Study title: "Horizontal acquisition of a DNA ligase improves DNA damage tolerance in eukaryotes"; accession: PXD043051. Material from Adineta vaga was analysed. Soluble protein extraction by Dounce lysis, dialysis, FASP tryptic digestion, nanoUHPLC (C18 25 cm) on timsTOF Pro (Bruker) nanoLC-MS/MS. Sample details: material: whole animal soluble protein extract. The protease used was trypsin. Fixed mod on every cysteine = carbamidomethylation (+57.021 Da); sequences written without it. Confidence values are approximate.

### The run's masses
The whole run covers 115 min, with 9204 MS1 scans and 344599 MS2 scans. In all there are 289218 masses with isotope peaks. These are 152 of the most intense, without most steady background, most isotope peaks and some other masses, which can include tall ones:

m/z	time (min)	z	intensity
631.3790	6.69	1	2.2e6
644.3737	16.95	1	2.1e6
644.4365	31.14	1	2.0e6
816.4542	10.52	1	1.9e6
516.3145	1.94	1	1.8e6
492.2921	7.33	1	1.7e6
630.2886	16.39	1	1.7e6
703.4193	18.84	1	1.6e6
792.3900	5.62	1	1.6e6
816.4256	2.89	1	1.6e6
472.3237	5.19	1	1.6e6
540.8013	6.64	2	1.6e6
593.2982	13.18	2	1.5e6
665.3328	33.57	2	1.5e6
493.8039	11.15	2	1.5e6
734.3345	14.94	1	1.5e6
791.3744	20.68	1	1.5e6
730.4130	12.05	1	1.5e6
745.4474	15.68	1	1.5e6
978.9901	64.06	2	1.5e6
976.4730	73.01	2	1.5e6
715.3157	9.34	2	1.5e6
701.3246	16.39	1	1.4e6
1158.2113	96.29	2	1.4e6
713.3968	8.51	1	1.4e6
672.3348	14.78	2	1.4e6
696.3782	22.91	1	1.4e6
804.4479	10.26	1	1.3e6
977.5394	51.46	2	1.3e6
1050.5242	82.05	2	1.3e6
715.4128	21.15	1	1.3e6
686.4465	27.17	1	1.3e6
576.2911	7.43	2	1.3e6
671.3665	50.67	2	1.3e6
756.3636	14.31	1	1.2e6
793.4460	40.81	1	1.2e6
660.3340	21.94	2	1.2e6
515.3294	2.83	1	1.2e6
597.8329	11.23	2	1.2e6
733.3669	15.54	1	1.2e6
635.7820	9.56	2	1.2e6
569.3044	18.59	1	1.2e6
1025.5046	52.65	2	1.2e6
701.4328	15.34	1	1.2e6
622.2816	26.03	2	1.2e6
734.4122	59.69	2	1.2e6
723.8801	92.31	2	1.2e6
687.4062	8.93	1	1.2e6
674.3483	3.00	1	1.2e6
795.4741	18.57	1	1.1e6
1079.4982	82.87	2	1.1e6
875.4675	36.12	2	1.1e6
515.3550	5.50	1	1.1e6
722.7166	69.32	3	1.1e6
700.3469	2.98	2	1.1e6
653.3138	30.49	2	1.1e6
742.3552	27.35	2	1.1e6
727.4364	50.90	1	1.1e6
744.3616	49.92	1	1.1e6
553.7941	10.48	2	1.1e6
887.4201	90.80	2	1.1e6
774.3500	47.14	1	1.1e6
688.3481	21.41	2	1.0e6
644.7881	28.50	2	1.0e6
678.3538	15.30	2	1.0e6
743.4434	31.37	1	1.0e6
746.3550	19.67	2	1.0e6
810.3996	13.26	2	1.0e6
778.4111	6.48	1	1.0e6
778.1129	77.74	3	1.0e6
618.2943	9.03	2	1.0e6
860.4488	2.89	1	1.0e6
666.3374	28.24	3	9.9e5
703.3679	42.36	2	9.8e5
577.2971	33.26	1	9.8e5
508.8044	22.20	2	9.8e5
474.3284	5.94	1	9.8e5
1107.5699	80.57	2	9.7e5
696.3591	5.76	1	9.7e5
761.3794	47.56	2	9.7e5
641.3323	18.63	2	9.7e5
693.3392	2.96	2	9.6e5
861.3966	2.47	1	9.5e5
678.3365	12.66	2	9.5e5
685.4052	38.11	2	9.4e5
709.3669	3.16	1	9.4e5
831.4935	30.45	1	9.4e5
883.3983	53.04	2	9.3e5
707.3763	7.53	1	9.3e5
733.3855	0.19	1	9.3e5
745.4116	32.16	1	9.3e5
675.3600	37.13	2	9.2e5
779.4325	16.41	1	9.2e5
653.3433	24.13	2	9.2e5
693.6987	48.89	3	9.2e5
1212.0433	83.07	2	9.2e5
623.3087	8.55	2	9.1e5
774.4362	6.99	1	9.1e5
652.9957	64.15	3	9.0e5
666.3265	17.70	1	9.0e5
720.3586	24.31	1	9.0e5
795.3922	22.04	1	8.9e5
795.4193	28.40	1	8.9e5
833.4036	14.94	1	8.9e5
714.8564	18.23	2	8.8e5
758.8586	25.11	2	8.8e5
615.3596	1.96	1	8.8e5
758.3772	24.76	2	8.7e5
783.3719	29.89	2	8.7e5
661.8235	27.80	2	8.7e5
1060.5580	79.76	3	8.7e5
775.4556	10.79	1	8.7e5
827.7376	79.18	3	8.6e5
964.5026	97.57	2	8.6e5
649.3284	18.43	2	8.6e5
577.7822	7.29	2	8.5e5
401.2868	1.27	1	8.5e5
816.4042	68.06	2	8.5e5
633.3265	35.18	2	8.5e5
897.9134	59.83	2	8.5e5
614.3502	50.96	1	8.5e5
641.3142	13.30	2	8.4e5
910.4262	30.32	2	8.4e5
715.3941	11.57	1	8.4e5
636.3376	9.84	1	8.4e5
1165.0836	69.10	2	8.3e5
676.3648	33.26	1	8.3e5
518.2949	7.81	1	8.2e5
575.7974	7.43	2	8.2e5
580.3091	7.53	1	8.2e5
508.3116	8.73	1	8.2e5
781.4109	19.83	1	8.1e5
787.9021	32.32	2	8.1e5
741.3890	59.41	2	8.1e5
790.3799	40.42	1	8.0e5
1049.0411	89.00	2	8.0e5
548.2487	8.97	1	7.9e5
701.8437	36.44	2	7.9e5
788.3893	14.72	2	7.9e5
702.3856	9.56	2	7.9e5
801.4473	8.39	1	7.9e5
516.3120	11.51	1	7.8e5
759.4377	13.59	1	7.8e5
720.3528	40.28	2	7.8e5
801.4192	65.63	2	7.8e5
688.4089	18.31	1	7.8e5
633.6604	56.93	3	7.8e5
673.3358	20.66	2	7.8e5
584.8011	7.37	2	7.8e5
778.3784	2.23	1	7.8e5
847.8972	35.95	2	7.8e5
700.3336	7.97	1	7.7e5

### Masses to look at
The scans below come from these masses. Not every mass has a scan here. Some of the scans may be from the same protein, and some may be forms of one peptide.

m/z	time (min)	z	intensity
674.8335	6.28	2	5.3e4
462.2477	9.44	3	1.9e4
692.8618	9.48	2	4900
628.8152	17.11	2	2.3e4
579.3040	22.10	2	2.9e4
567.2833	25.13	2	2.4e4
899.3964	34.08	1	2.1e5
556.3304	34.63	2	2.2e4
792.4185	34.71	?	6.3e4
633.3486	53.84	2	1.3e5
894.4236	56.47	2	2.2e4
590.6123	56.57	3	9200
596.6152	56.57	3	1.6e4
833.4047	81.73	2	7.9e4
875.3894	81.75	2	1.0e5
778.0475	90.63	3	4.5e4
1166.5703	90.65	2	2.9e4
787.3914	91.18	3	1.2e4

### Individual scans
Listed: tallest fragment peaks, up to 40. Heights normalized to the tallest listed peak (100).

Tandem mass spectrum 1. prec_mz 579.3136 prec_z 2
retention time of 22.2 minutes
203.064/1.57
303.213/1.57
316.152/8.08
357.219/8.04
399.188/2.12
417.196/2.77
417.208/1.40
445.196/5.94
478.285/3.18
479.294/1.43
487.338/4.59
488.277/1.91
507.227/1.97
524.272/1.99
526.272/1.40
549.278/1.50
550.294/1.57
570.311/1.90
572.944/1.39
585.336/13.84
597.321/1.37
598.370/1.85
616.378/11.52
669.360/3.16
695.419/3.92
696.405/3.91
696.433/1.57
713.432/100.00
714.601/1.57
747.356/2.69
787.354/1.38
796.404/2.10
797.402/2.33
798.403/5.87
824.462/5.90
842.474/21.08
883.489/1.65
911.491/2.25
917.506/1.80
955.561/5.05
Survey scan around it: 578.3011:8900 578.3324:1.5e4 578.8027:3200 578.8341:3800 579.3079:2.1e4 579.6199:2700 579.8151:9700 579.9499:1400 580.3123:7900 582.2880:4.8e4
Best candidate: SDLEPEALRK (confidence 99%)
Source protein: RRM domain-containing protein (EDS130_LOCUS19099, A0A814MVZ6, Adineta ricciae)
Fragment matches:
713.432	y6
842.474	y7
616.378	y5
316.152	b3
357.219	y6++
445.196	b4
824.462	y7-H2O
955.561	y8
487.338	y4
695.419	y6-H2O
696.405	y6-NH3
478.285	y8++
417.196	a4
570.311	precursor-H2O++
598.370	y5-H2O
203.064	b2
303.213	y2

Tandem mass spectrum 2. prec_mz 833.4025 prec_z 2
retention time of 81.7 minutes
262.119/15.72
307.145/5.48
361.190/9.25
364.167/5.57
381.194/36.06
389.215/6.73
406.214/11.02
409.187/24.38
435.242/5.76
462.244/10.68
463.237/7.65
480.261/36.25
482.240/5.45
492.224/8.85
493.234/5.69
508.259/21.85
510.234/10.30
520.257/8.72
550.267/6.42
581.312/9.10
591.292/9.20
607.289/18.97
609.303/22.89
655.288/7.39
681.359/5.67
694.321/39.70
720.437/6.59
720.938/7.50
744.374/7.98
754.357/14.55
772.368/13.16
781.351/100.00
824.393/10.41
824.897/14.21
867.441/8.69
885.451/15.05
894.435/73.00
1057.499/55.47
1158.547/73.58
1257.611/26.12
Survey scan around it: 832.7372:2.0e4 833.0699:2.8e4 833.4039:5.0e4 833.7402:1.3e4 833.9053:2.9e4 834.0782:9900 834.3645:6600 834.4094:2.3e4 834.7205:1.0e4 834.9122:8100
Best candidate: GFGFVTYLSSSMVDR (confidence 99%)
Source protein: RRM domain-containing protein (EDS130_LOCUS19099, A0A814MVZ6, Adineta ricciae)
Fragment matches:
781.351	y7
1158.547	y10
894.435	y8
1057.499	y9
694.321	y6
480.261	a5
381.194	a4
1257.611	y11
409.187	b4
609.303	b6
508.259	b5
607.289	y5
262.119	b3
885.451	b8
754.357	b7-H2O
824.897	precursor-H2O++ isotope
772.368	b7
824.393	precursor-H2O++
591.292	b6-H2O
581.312	a6
520.257	y4
867.441	b8-H2O
744.374	a7
389.215	y3

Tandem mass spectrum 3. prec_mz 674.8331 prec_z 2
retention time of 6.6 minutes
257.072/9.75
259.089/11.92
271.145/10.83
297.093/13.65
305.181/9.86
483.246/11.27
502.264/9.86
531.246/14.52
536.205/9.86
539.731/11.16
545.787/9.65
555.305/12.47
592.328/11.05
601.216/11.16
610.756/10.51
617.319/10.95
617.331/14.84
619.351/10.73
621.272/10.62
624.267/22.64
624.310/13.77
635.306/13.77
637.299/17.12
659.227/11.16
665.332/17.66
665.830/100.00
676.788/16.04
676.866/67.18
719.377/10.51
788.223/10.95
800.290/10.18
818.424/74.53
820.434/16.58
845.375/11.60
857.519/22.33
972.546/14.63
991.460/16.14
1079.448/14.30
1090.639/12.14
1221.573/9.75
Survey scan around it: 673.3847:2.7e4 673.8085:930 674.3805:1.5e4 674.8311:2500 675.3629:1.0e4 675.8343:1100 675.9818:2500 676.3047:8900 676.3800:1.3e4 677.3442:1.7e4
Best candidate: EESGKPESSLSAK (confidence 90%)
Source protein: RRM domain-containing protein (EDS130_LOCUS19099, A0A814MVZ6, Adineta ricciae)
Fragment matches:
665.830	precursor-H2O++
818.424	y8
531.246	b5
259.089	b2
592.328	y6
305.181	y3
545.787	y11++

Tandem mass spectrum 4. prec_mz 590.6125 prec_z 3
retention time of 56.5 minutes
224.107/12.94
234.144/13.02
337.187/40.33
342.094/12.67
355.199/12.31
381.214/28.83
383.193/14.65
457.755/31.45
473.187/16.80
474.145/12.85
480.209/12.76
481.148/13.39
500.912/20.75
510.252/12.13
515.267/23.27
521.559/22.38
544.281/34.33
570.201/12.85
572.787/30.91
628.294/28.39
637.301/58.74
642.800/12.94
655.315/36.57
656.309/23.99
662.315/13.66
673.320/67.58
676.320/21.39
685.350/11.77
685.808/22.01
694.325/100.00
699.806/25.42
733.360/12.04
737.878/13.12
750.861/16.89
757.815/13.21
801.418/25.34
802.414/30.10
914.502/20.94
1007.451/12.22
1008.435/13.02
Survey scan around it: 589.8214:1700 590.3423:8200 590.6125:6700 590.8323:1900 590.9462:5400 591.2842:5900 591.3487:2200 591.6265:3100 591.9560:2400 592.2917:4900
Best candidate: (pyro)-EGTLNEDDLKEYFSK (confidence 50%) / (pyro)-EGTINEDDLKEYFSK (confidence 20%)
Source protein: RRM domain-containing protein (EDS130_LOCUS19099, A0A814MVZ6, Adineta ricciae), if the peptide is right
Fragment matches, taking the likeliest candidate:
694.325	y11++
673.320	y5
637.301	y10++
655.315	y5-H2O
544.281	y4
457.755	y7++
572.787	y9++
381.214	y3
628.294	y10-H2O++
801.418	y6
515.267	y8++
685.808	y11-NH3++
914.502	y7
500.912	y12+++
750.861	y12++
473.187	int EDDL
383.193	b4
234.144	y2
474.145	int NEDD
480.209	b5-NH3
355.199	a4

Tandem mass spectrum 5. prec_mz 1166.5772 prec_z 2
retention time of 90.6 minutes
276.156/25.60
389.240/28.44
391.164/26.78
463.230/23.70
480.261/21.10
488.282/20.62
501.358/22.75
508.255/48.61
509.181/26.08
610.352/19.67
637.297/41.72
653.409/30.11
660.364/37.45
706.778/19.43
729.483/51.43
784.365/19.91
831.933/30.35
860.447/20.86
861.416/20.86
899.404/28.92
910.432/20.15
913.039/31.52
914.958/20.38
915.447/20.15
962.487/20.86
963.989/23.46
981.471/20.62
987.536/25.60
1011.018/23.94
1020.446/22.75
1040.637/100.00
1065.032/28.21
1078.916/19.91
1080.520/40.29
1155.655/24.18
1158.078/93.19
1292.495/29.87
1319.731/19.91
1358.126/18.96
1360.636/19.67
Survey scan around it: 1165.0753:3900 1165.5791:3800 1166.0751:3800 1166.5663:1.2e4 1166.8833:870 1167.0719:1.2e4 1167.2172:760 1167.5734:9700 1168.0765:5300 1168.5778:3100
Best candidate: GFGFVEFDDYDPVDKIVLEK (confidence 99%)
Source protein: RRM domain-containing protein (EDS130_LOCUS19099, A0A814MVZ6, Adineta ricciae)
Fragment matches:
1040.637	y9
1158.078	precursor-NH3++
729.483	y6
508.255	b5
637.297	b6
1292.495	b11
899.404	b8
389.240	y3
276.156	y2
1155.655	y10
480.261	a5
962.487	y16++
784.365	b7

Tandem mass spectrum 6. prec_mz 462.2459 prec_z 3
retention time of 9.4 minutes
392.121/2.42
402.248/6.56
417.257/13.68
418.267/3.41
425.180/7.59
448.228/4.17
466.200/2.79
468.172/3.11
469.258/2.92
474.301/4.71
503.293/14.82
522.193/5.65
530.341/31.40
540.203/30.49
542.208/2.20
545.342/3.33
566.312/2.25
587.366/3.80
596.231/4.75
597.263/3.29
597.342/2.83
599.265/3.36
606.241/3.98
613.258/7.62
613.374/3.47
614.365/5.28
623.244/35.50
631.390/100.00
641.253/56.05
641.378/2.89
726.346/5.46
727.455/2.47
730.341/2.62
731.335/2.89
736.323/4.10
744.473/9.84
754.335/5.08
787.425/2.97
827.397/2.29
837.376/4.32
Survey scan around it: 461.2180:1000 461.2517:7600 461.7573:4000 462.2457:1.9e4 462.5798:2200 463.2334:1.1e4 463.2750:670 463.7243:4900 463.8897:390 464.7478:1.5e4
Best candidate: HGTEDTITINRK (confidence 99%)
Source protein: LIM zinc-binding domain-containing protein (XAT740_LOCUS28221, A0A815CUM3, Adineta ricciae)
Fragment matches:
631.390	y5
641.253	b6
623.244	b6-H2O
530.341	y4
540.203	b5
417.257	y3
744.473	y6
613.258	a6
425.180	b4
522.193	b5-H2O
726.346	a7
614.365	y5-NH3
754.335	b7
837.376	b8-H2O
736.323	b7-H2O
613.374	y5-H2O

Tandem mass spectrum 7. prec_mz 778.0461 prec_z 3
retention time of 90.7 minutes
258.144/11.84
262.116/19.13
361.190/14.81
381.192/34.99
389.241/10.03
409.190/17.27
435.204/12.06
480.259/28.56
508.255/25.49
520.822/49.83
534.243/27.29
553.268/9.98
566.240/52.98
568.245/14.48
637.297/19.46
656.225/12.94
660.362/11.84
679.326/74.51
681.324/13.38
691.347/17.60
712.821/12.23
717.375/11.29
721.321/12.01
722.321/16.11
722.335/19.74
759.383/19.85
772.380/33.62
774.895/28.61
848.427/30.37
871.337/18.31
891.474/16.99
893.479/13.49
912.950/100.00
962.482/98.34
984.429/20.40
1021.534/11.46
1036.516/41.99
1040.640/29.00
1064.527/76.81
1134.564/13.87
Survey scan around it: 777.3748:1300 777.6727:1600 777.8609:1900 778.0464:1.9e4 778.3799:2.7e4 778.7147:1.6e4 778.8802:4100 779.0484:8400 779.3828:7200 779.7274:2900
Same neutral mass as scan 5, at another charge and at about the same time. The peaks in common include that scan's b5, b6, y3, y9 and y16++.
Best candidate: GFGFVEFDDYDPVDKIVLEK (confidence 90%)
Source protein: RRM domain-containing protein (EDS130_LOCUS19099, A0A814MVZ6, Adineta ricciae)
Fragment matches:
912.950	y15++
962.482	y16++
1064.527	y18++
520.822	y9++
381.192	a4
772.380	precursor-NH3+++
848.427	y14++
1040.640	y9
774.895	y13++
480.259	a5
508.255	b5
637.297	b6
262.116	b3
409.190	b4
258.144	y2-H2O
717.375	y12++
389.241	y3
Probable second peptide in the scan: MMIHNEDLTLNELVLMMER, charge 3, m/z 778.04; its peaks: y3 435.204, y4 566.240, y5 679.326, b7 871.337, y7 891.474, b8 984.429, y9 1134.564

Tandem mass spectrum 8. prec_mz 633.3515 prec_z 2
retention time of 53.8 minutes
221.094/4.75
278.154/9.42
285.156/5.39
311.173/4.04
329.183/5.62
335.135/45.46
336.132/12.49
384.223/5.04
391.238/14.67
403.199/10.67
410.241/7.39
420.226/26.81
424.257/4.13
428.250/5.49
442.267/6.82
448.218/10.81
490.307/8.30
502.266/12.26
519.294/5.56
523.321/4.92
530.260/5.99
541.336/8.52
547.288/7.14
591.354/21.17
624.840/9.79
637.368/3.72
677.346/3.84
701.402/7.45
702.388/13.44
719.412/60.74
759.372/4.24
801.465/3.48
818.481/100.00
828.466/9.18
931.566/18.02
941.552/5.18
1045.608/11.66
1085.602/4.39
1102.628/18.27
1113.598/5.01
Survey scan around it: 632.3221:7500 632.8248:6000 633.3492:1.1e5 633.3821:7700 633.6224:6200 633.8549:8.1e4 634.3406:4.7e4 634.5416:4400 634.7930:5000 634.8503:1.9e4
Best candidate: YGNIVQTVIMK (confidence 99%)
Source protein: RRM domain-containing protein (EDS130_LOCUS19099, A0A814MVZ6, Adineta ricciae)
Fragment matches:
818.481	y7
719.412	y6
335.135	b3
420.226	a4
591.354	y5
1102.628	y10
931.566	y8
391.238	y3
702.388	y6-NH3
1045.608	y9
448.218	b4
624.840	precursor-NH3++
278.154	y2
490.307	y4
701.402	y6-H2O
547.288	b5
442.267	int IVQT
530.260	b5-NH3
329.183	int VQT
519.294	a5
428.250	int VQTV
285.156	int GNI
384.223	int GNIV
221.094	b2
1085.602	y10-NH3
759.372	b7-NH3
311.173	int VQT-H2O

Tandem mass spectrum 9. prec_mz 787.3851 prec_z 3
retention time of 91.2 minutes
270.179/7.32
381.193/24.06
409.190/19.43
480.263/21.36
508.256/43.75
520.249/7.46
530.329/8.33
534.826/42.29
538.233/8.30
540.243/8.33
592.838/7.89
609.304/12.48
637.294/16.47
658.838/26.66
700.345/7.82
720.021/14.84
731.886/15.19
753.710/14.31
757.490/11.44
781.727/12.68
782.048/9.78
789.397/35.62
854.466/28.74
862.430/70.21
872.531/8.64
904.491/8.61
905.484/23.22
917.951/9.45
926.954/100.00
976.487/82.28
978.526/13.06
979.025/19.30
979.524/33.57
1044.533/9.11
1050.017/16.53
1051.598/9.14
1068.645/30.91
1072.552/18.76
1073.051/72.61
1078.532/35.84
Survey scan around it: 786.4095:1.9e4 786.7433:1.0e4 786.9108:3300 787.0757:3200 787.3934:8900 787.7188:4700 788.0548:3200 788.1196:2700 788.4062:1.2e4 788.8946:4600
Best candidate: unidentified

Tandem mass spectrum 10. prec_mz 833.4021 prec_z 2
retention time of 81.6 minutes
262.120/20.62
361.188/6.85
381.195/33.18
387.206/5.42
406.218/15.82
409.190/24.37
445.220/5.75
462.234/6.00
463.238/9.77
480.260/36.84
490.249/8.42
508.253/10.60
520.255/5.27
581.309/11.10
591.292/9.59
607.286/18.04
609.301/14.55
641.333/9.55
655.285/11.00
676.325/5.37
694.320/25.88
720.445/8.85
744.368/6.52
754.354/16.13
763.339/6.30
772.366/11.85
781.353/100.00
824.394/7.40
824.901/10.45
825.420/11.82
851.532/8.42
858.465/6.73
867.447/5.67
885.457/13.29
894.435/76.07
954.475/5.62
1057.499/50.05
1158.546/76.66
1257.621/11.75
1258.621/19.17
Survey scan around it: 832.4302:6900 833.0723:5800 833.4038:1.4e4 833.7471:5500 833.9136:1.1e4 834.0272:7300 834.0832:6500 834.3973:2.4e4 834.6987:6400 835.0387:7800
The same precursor as scan 2 and at about the same time. Recurring here: that scan's y4, y5, y6, y7, y8, y9, y10 and y11.
Best candidate: GFGFVTYLSSSMVDR (confidence 99%)
Source protein: RRM domain-containing protein (EDS130_LOCUS19099, A0A814MVZ6, Adineta ricciae)
Fragment matches:
781.353	y7
1158.546	y10
894.435	y8
1057.499	y9
480.260	a5
381.195	a4
694.320	y6
409.190	b4
262.120	b3
607.286	y5
754.354	b7-H2O
609.301	b6
885.457	b8
772.366	b7
1257.621	y11
581.309	a6
508.253	b5
824.901	precursor-H2O++ isotope
591.292	b6-H2O
490.249	b5-H2O
824.394	precursor-H2O++
744.368	a7
763.339	y7-H2O
867.447	b8-H2O
954.475	b9-H2O
520.255	y4

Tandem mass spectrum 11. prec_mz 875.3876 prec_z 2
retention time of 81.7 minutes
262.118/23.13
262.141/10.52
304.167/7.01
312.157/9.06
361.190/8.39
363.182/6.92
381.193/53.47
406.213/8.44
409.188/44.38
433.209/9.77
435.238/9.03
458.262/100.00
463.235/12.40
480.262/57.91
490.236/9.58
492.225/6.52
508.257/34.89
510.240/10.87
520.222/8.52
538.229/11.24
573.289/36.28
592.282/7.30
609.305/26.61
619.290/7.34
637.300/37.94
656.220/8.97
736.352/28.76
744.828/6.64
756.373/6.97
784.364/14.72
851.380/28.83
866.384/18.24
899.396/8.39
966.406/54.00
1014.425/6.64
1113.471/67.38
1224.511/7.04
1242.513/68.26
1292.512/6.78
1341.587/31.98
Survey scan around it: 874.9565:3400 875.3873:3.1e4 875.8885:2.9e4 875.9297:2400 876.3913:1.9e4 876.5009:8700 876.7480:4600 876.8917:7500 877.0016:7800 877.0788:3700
Compared with scan 7, this peptide measures about 582.36 Da lighter. The peaks in common include that scan's b3, b4, b5 and b6.
Best candidate: GFGFVEFDDYDPVDK (confidence 99%)
Source protein: RRM domain-containing protein (EDS130_LOCUS19099, A0A814MVZ6, Adineta ricciae)
Fragment matches:
458.262	y4
1242.513	y10
1113.471	y9
480.262	a5
966.406	y8
381.193	a4
409.188	b4
637.300	b6
573.289	y5
508.257	b5
1341.587	y11
851.380	y7
736.352	y6
609.305	a6
262.118	b3
866.384	precursor-H2O++
784.364	b7
262.141	y2
433.209	int GFVE
312.157	int DPV
899.396	b8
619.290	b6-H2O
1224.511	y10-H2O
304.167	int GFV
756.373	a7
1292.512	b11
744.828	y12++
1014.425	b9

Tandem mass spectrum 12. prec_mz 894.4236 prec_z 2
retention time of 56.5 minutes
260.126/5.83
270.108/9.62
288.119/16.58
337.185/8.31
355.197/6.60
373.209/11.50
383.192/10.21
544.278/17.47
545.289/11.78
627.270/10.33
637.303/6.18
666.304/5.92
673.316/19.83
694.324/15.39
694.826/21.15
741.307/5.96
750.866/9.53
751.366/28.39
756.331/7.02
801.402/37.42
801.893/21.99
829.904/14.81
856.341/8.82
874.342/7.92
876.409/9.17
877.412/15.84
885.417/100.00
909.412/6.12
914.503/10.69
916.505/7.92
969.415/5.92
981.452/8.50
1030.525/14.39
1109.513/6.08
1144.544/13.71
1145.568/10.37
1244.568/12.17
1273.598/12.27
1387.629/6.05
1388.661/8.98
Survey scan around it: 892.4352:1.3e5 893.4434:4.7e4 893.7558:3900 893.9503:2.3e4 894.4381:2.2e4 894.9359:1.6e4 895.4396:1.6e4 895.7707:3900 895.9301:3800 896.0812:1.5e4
Best candidate: EGTLNEDDLKEYFSK (confidence 50%) / EGTINEDDLKEYFSK (confidence 50%)
Source protein: RRM domain-containing protein (EDS130_LOCUS19099, A0A814MVZ6, Adineta ricciae)
Fragment matches, taking the likeliest candidate:
885.417	precursor-H2O++
694.826	y11++ isotope
673.316	y5
544.278	y4
288.119	b3
694.324	y11++
829.904	y14++
1144.544	y9
1273.598	y10
1244.568	b11
914.503	y7
627.270	b6-NH3
383.192	b4-H2O
270.108	b3-H2O
750.866	y12++
856.341	b8-H2O
874.342	b8
637.303	y10++
1387.629	y11
741.307	b7-H2O
969.415	b9-H2O
260.126	a3

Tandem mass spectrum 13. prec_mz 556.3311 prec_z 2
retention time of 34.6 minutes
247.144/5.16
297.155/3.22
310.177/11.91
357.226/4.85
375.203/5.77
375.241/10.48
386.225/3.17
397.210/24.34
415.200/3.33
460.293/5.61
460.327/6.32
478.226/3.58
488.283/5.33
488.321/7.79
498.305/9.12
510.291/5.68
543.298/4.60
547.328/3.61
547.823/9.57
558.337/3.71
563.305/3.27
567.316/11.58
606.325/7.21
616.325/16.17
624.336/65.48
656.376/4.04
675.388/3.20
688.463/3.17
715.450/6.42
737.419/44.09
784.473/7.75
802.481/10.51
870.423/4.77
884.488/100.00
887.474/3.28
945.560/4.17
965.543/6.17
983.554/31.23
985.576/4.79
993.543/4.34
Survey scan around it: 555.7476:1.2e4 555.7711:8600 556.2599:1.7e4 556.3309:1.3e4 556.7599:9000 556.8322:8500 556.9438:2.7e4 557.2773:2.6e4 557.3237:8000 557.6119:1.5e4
Best candidate: KVFIGGLSYK (confidence 99%)
Source protein: RRM domain-containing protein (EDS130_LOCUS19099, A0A814MVZ6, Adineta ricciae)
Fragment matches:
884.488	y8
624.336	y6
737.419	y7
983.554	y9
397.210	y3
310.177	y2
567.316	y5
802.481	b8
375.241	b3
547.823	precursor-NH3++
488.321	b4
784.473	b8-H2O
606.325	y6-H2O
715.450	b7
460.327	a4
965.543	b9
375.203	int FIGG
510.291	y4
247.144	int VF
357.226	b3-H2O
547.328	precursor-H2O++

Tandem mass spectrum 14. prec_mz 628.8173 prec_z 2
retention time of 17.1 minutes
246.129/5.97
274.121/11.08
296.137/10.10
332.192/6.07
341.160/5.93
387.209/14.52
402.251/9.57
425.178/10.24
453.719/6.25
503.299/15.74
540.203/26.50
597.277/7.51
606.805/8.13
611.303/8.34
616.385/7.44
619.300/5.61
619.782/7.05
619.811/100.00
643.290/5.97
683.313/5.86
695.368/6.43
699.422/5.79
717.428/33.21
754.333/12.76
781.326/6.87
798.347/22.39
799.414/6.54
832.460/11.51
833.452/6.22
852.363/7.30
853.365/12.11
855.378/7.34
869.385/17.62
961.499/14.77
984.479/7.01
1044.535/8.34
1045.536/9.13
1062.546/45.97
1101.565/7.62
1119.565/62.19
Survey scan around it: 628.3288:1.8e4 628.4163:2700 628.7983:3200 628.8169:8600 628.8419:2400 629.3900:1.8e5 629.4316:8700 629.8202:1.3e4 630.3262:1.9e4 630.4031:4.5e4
Against scan 6, this peptide measures about 128.10 Da lighter. The peaks in common include scan 6's b4, b5 and b7. Moved by the same mass: that scan's y4 to 402.251 (y3 here), y5 to 503.299 (y4 here), y6 to 616.385 (y5 here).
Best candidate: HGTEDTITINR (confidence 99%)
Source protein: LIM zinc-binding domain-containing protein (XAT740_LOCUS28221, A0A815CUM3, Adineta ricciae)
Fragment matches:
619.811	precursor-H2O++
1119.565	y10
1062.546	y9
717.428	y6
540.203	b5
503.299	y4
961.499	y8
754.333	b7
832.460	y7
425.178	b4
296.137	b3
402.251	y3
1045.536	y9-NH3
1044.535	y9-H2O
1101.565	y10-H2O
616.385	y5
855.378	b8
699.422	y6-H2O

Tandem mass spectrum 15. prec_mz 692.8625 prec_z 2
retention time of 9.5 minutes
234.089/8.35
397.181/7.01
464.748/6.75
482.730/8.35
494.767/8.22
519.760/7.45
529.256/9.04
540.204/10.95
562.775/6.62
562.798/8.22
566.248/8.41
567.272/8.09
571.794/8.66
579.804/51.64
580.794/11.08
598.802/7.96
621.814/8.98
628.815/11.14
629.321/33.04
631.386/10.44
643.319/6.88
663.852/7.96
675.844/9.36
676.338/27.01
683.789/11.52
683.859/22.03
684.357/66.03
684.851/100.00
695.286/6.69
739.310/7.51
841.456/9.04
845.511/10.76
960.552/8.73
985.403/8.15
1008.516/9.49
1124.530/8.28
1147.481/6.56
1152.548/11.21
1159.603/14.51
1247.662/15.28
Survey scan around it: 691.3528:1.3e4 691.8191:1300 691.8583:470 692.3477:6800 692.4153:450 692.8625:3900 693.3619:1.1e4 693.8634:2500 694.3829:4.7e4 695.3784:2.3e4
Against scan 14, this peptide measures about 128.09 Da heavier. The peaks in common include scan 14's b5. Moved by the same mass: scan 14's y4 to 631.386 (y5 here), y6 to 845.511 (y7 here), y7 to 960.552 (y8 here), y10 to 1247.662 (y11 here).
Best candidate: HGTEDTITINRK (confidence 90%)
Source protein: LIM zinc-binding domain-containing protein (XAT740_LOCUS28221, A0A815CUM3, Adineta ricciae)
Fragment matches:
684.357	precursor-NH3++
683.859	precursor-H2O++
1247.662	y11
540.204	b5
845.511	y7
631.386	y5
960.552	y8

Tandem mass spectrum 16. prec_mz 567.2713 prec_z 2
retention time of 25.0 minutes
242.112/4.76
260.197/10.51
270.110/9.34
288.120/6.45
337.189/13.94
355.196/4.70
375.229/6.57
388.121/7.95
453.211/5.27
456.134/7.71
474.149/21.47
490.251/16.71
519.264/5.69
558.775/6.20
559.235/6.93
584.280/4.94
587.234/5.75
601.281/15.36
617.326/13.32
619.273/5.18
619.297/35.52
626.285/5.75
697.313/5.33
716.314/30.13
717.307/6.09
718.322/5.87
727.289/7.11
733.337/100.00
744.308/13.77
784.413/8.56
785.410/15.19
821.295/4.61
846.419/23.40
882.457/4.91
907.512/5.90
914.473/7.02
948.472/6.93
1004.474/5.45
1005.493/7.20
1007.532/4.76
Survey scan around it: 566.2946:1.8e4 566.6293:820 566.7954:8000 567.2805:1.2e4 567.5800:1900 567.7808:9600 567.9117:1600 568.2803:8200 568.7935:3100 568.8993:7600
Best candidate: EGTLNEDDLK (confidence 65%) / EGTINEDDLK (confidence 35%)
Source protein: RRM domain-containing protein (EDS130_LOCUS19099, A0A814MVZ6, Adineta ricciae)
Fragment matches, taking the likeliest candidate:
733.337	y6
619.297	y5
716.314	y6-NH3
846.419	y7
474.149	int NEDD
490.251	y4
601.281	y5-H2O
260.197	y2
270.110	b3-H2O
375.229	y3
288.120	b3
626.285	b6-H2O

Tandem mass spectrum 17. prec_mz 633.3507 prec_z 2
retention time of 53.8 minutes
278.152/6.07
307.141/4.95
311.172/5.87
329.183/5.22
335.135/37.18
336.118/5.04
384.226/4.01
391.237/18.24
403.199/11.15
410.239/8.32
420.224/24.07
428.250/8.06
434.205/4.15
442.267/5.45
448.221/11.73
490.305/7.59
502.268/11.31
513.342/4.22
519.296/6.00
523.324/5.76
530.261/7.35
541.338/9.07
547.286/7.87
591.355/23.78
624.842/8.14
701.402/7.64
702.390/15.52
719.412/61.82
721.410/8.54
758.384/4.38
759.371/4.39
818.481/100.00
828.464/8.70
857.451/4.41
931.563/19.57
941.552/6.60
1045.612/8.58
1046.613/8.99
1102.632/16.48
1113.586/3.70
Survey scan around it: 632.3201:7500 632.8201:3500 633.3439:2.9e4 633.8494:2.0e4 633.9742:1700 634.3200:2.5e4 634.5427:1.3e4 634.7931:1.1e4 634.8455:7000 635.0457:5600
Same precursor as scan 8 and at about the same time. Recurring here: scan 8's y3, y4, y5, y6, y7, y8, y9 and y10.
Best candidate: YGNIVQTVIMK (confidence 99%)
Source protein: RRM domain-containing protein (EDS130_LOCUS19099, A0A814MVZ6, Adineta ricciae)
Fragment matches:
818.481	y7
719.412	y6
335.135	b3
420.224	a4
591.355	y5
931.563	y8
391.237	y3
1102.632	y10
702.390	y6-NH3
448.221	b4
1046.613	y9 isotope
1045.612	y9
624.842	precursor-NH3++
428.250	int VQTV
547.286	b5
701.402	y6-H2O
490.305	y4
530.261	b5-NH3
278.152	y2
519.296	a5
311.172	int VQT-H2O
442.267	int IVQT
329.183	int VQT
307.141	a3
857.451	b8-H2O
759.371	b7-NH3
758.384	b7-H2O
384.226	int GNIV

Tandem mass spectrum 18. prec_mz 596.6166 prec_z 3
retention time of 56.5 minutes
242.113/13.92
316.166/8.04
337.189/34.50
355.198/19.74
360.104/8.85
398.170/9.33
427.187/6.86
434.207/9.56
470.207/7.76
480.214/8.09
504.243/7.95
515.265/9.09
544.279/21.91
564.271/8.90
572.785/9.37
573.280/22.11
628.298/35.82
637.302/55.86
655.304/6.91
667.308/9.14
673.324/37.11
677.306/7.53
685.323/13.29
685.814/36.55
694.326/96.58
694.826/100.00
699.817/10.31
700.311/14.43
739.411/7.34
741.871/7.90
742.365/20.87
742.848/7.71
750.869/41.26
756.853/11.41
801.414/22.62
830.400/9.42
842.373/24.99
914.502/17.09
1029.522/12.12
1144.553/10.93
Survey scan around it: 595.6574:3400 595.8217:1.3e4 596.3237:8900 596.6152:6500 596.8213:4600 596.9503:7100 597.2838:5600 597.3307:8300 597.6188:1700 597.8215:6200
Best candidate: EGTLNEDDLKEYFSK (confidence 50%) / EGTINEDDLKEYFSK (confidence 50%)
Source protein: RRM domain-containing protein (EDS130_LOCUS19099, A0A814MVZ6, Adineta ricciae)
Fragment matches, taking the likeliest candidate:
694.826	y11++ isotope
694.326	y11++
637.302	y10++
750.869	y12++
673.324	y5
685.814	y11-NH3++
628.298	y10-H2O++
801.414	y6
544.279	y4
742.365	y12-NH3++
914.502	y7
685.323	y11-H2O++
1029.522	y8
1144.553	y9
572.785	y9++
398.170	int YFS
515.265	y8++
564.271	y9-NH3++
360.104	int EDD
741.871	y12-H2O++
655.304	y5-H2O

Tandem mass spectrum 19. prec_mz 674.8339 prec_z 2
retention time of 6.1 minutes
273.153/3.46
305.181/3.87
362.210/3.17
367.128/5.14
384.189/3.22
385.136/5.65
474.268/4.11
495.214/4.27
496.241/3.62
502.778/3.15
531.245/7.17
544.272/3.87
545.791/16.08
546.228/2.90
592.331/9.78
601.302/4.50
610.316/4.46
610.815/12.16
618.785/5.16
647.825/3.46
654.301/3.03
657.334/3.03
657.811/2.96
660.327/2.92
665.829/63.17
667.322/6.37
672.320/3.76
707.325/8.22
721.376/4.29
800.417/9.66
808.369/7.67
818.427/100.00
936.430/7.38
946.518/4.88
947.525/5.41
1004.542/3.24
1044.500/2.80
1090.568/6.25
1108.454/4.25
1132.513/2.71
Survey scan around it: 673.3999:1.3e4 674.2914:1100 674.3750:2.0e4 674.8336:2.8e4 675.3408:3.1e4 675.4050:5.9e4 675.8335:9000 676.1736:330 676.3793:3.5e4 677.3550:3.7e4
Same precursor as scan 3 and at about the same time. The peaks in common include scan 3's b5, y3, y6, y8 and y11++.
Best candidate: EESGKPESSLSAK (confidence 99%)
Source protein: RRM domain-containing protein (EDS130_LOCUS19099, A0A814MVZ6, Adineta ricciae)
Fragment matches:
818.427	y8
665.829	precursor-H2O++
545.791	y11++
592.331	y6
800.417	y8-H2O
531.245	b5
1090.568	y11
385.136	b4-H2O
947.525	y9 isotope
946.518	y9
601.302	y12-H2O++
610.316	y12++
721.376	y7
305.181	y3
1044.500	b10

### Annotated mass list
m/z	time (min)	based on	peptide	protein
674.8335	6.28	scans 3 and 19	EESGKPESSLSAK	RRM domain-containing protein (A0A814MVZ6)
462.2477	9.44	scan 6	HGTEDTITINRK	LIM zinc-binding domain-containing protein (A0A815CUM3)
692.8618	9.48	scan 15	HGTEDTITINRK	LIM zinc-binding domain-containing protein (A0A815CUM3)
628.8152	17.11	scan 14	HGTEDTITINR	LIM zinc-binding domain-containing protein (A0A815CUM3)
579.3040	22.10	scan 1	SDLEPEALRK	RRM domain-containing protein (A0A814MVZ6)
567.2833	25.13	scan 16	EGTLNEDDLK (I or L uncertain)	RRM domain-containing protein (A0A814MVZ6)
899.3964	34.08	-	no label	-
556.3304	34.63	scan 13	KVFIGGLSYK	RRM domain-containing protein (A0A814MVZ6)
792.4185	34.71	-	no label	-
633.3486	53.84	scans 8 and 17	YGNIVQTVIMK	RRM domain-containing protein (A0A814MVZ6)
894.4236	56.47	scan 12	EGTLNEDDLKEYFSK (I or L uncertain)	RRM domain-containing protein (A0A814MVZ6)
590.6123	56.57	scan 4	(pyro)-EGTLNEDDLKEYFSK (only a guess)	RRM domain-containing protein (A0A814MVZ6), if the peptide is right
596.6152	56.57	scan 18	EGTLNEDDLKEYFSK (I or L uncertain)	RRM domain-containing protein (A0A814MVZ6)
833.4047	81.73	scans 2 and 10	GFGFVTYLSSSMVDR	RRM domain-containing protein (A0A814MVZ6)
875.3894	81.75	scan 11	GFGFVEFDDYDPVDK	RRM domain-containing protein (A0A814MVZ6)
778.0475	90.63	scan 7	GFGFVEFDDYDPVDKIVLEK	RRM domain-containing protein (A0A814MVZ6)
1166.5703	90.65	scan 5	GFGFVEFDDYDPVDKIVLEK	RRM domain-containing protein (A0A814MVZ6)
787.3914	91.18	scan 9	no label	-

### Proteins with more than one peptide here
- Scans 1, 2, 3, 5, 7, 8, 10, 11, 12, 13, 16, 17, 18 and 19: 9 peptides of RRM domain-containing protein (EDS130_LOCUS19099, A0A814MVZ6, Adineta ricciae). These scans cover residues 76-94, 125-139, 162-174, 183-208 and 216-235 of its 458 residues. Scan 4 may belong here too.
- Scans 6, 14 and 15: 2 peptides of LIM zinc-binding domain-containing protein (XAT740_LOCUS28221, A0A815CUM3, Adineta ricciae). These scans cover residues 12-23 of its 445 residues.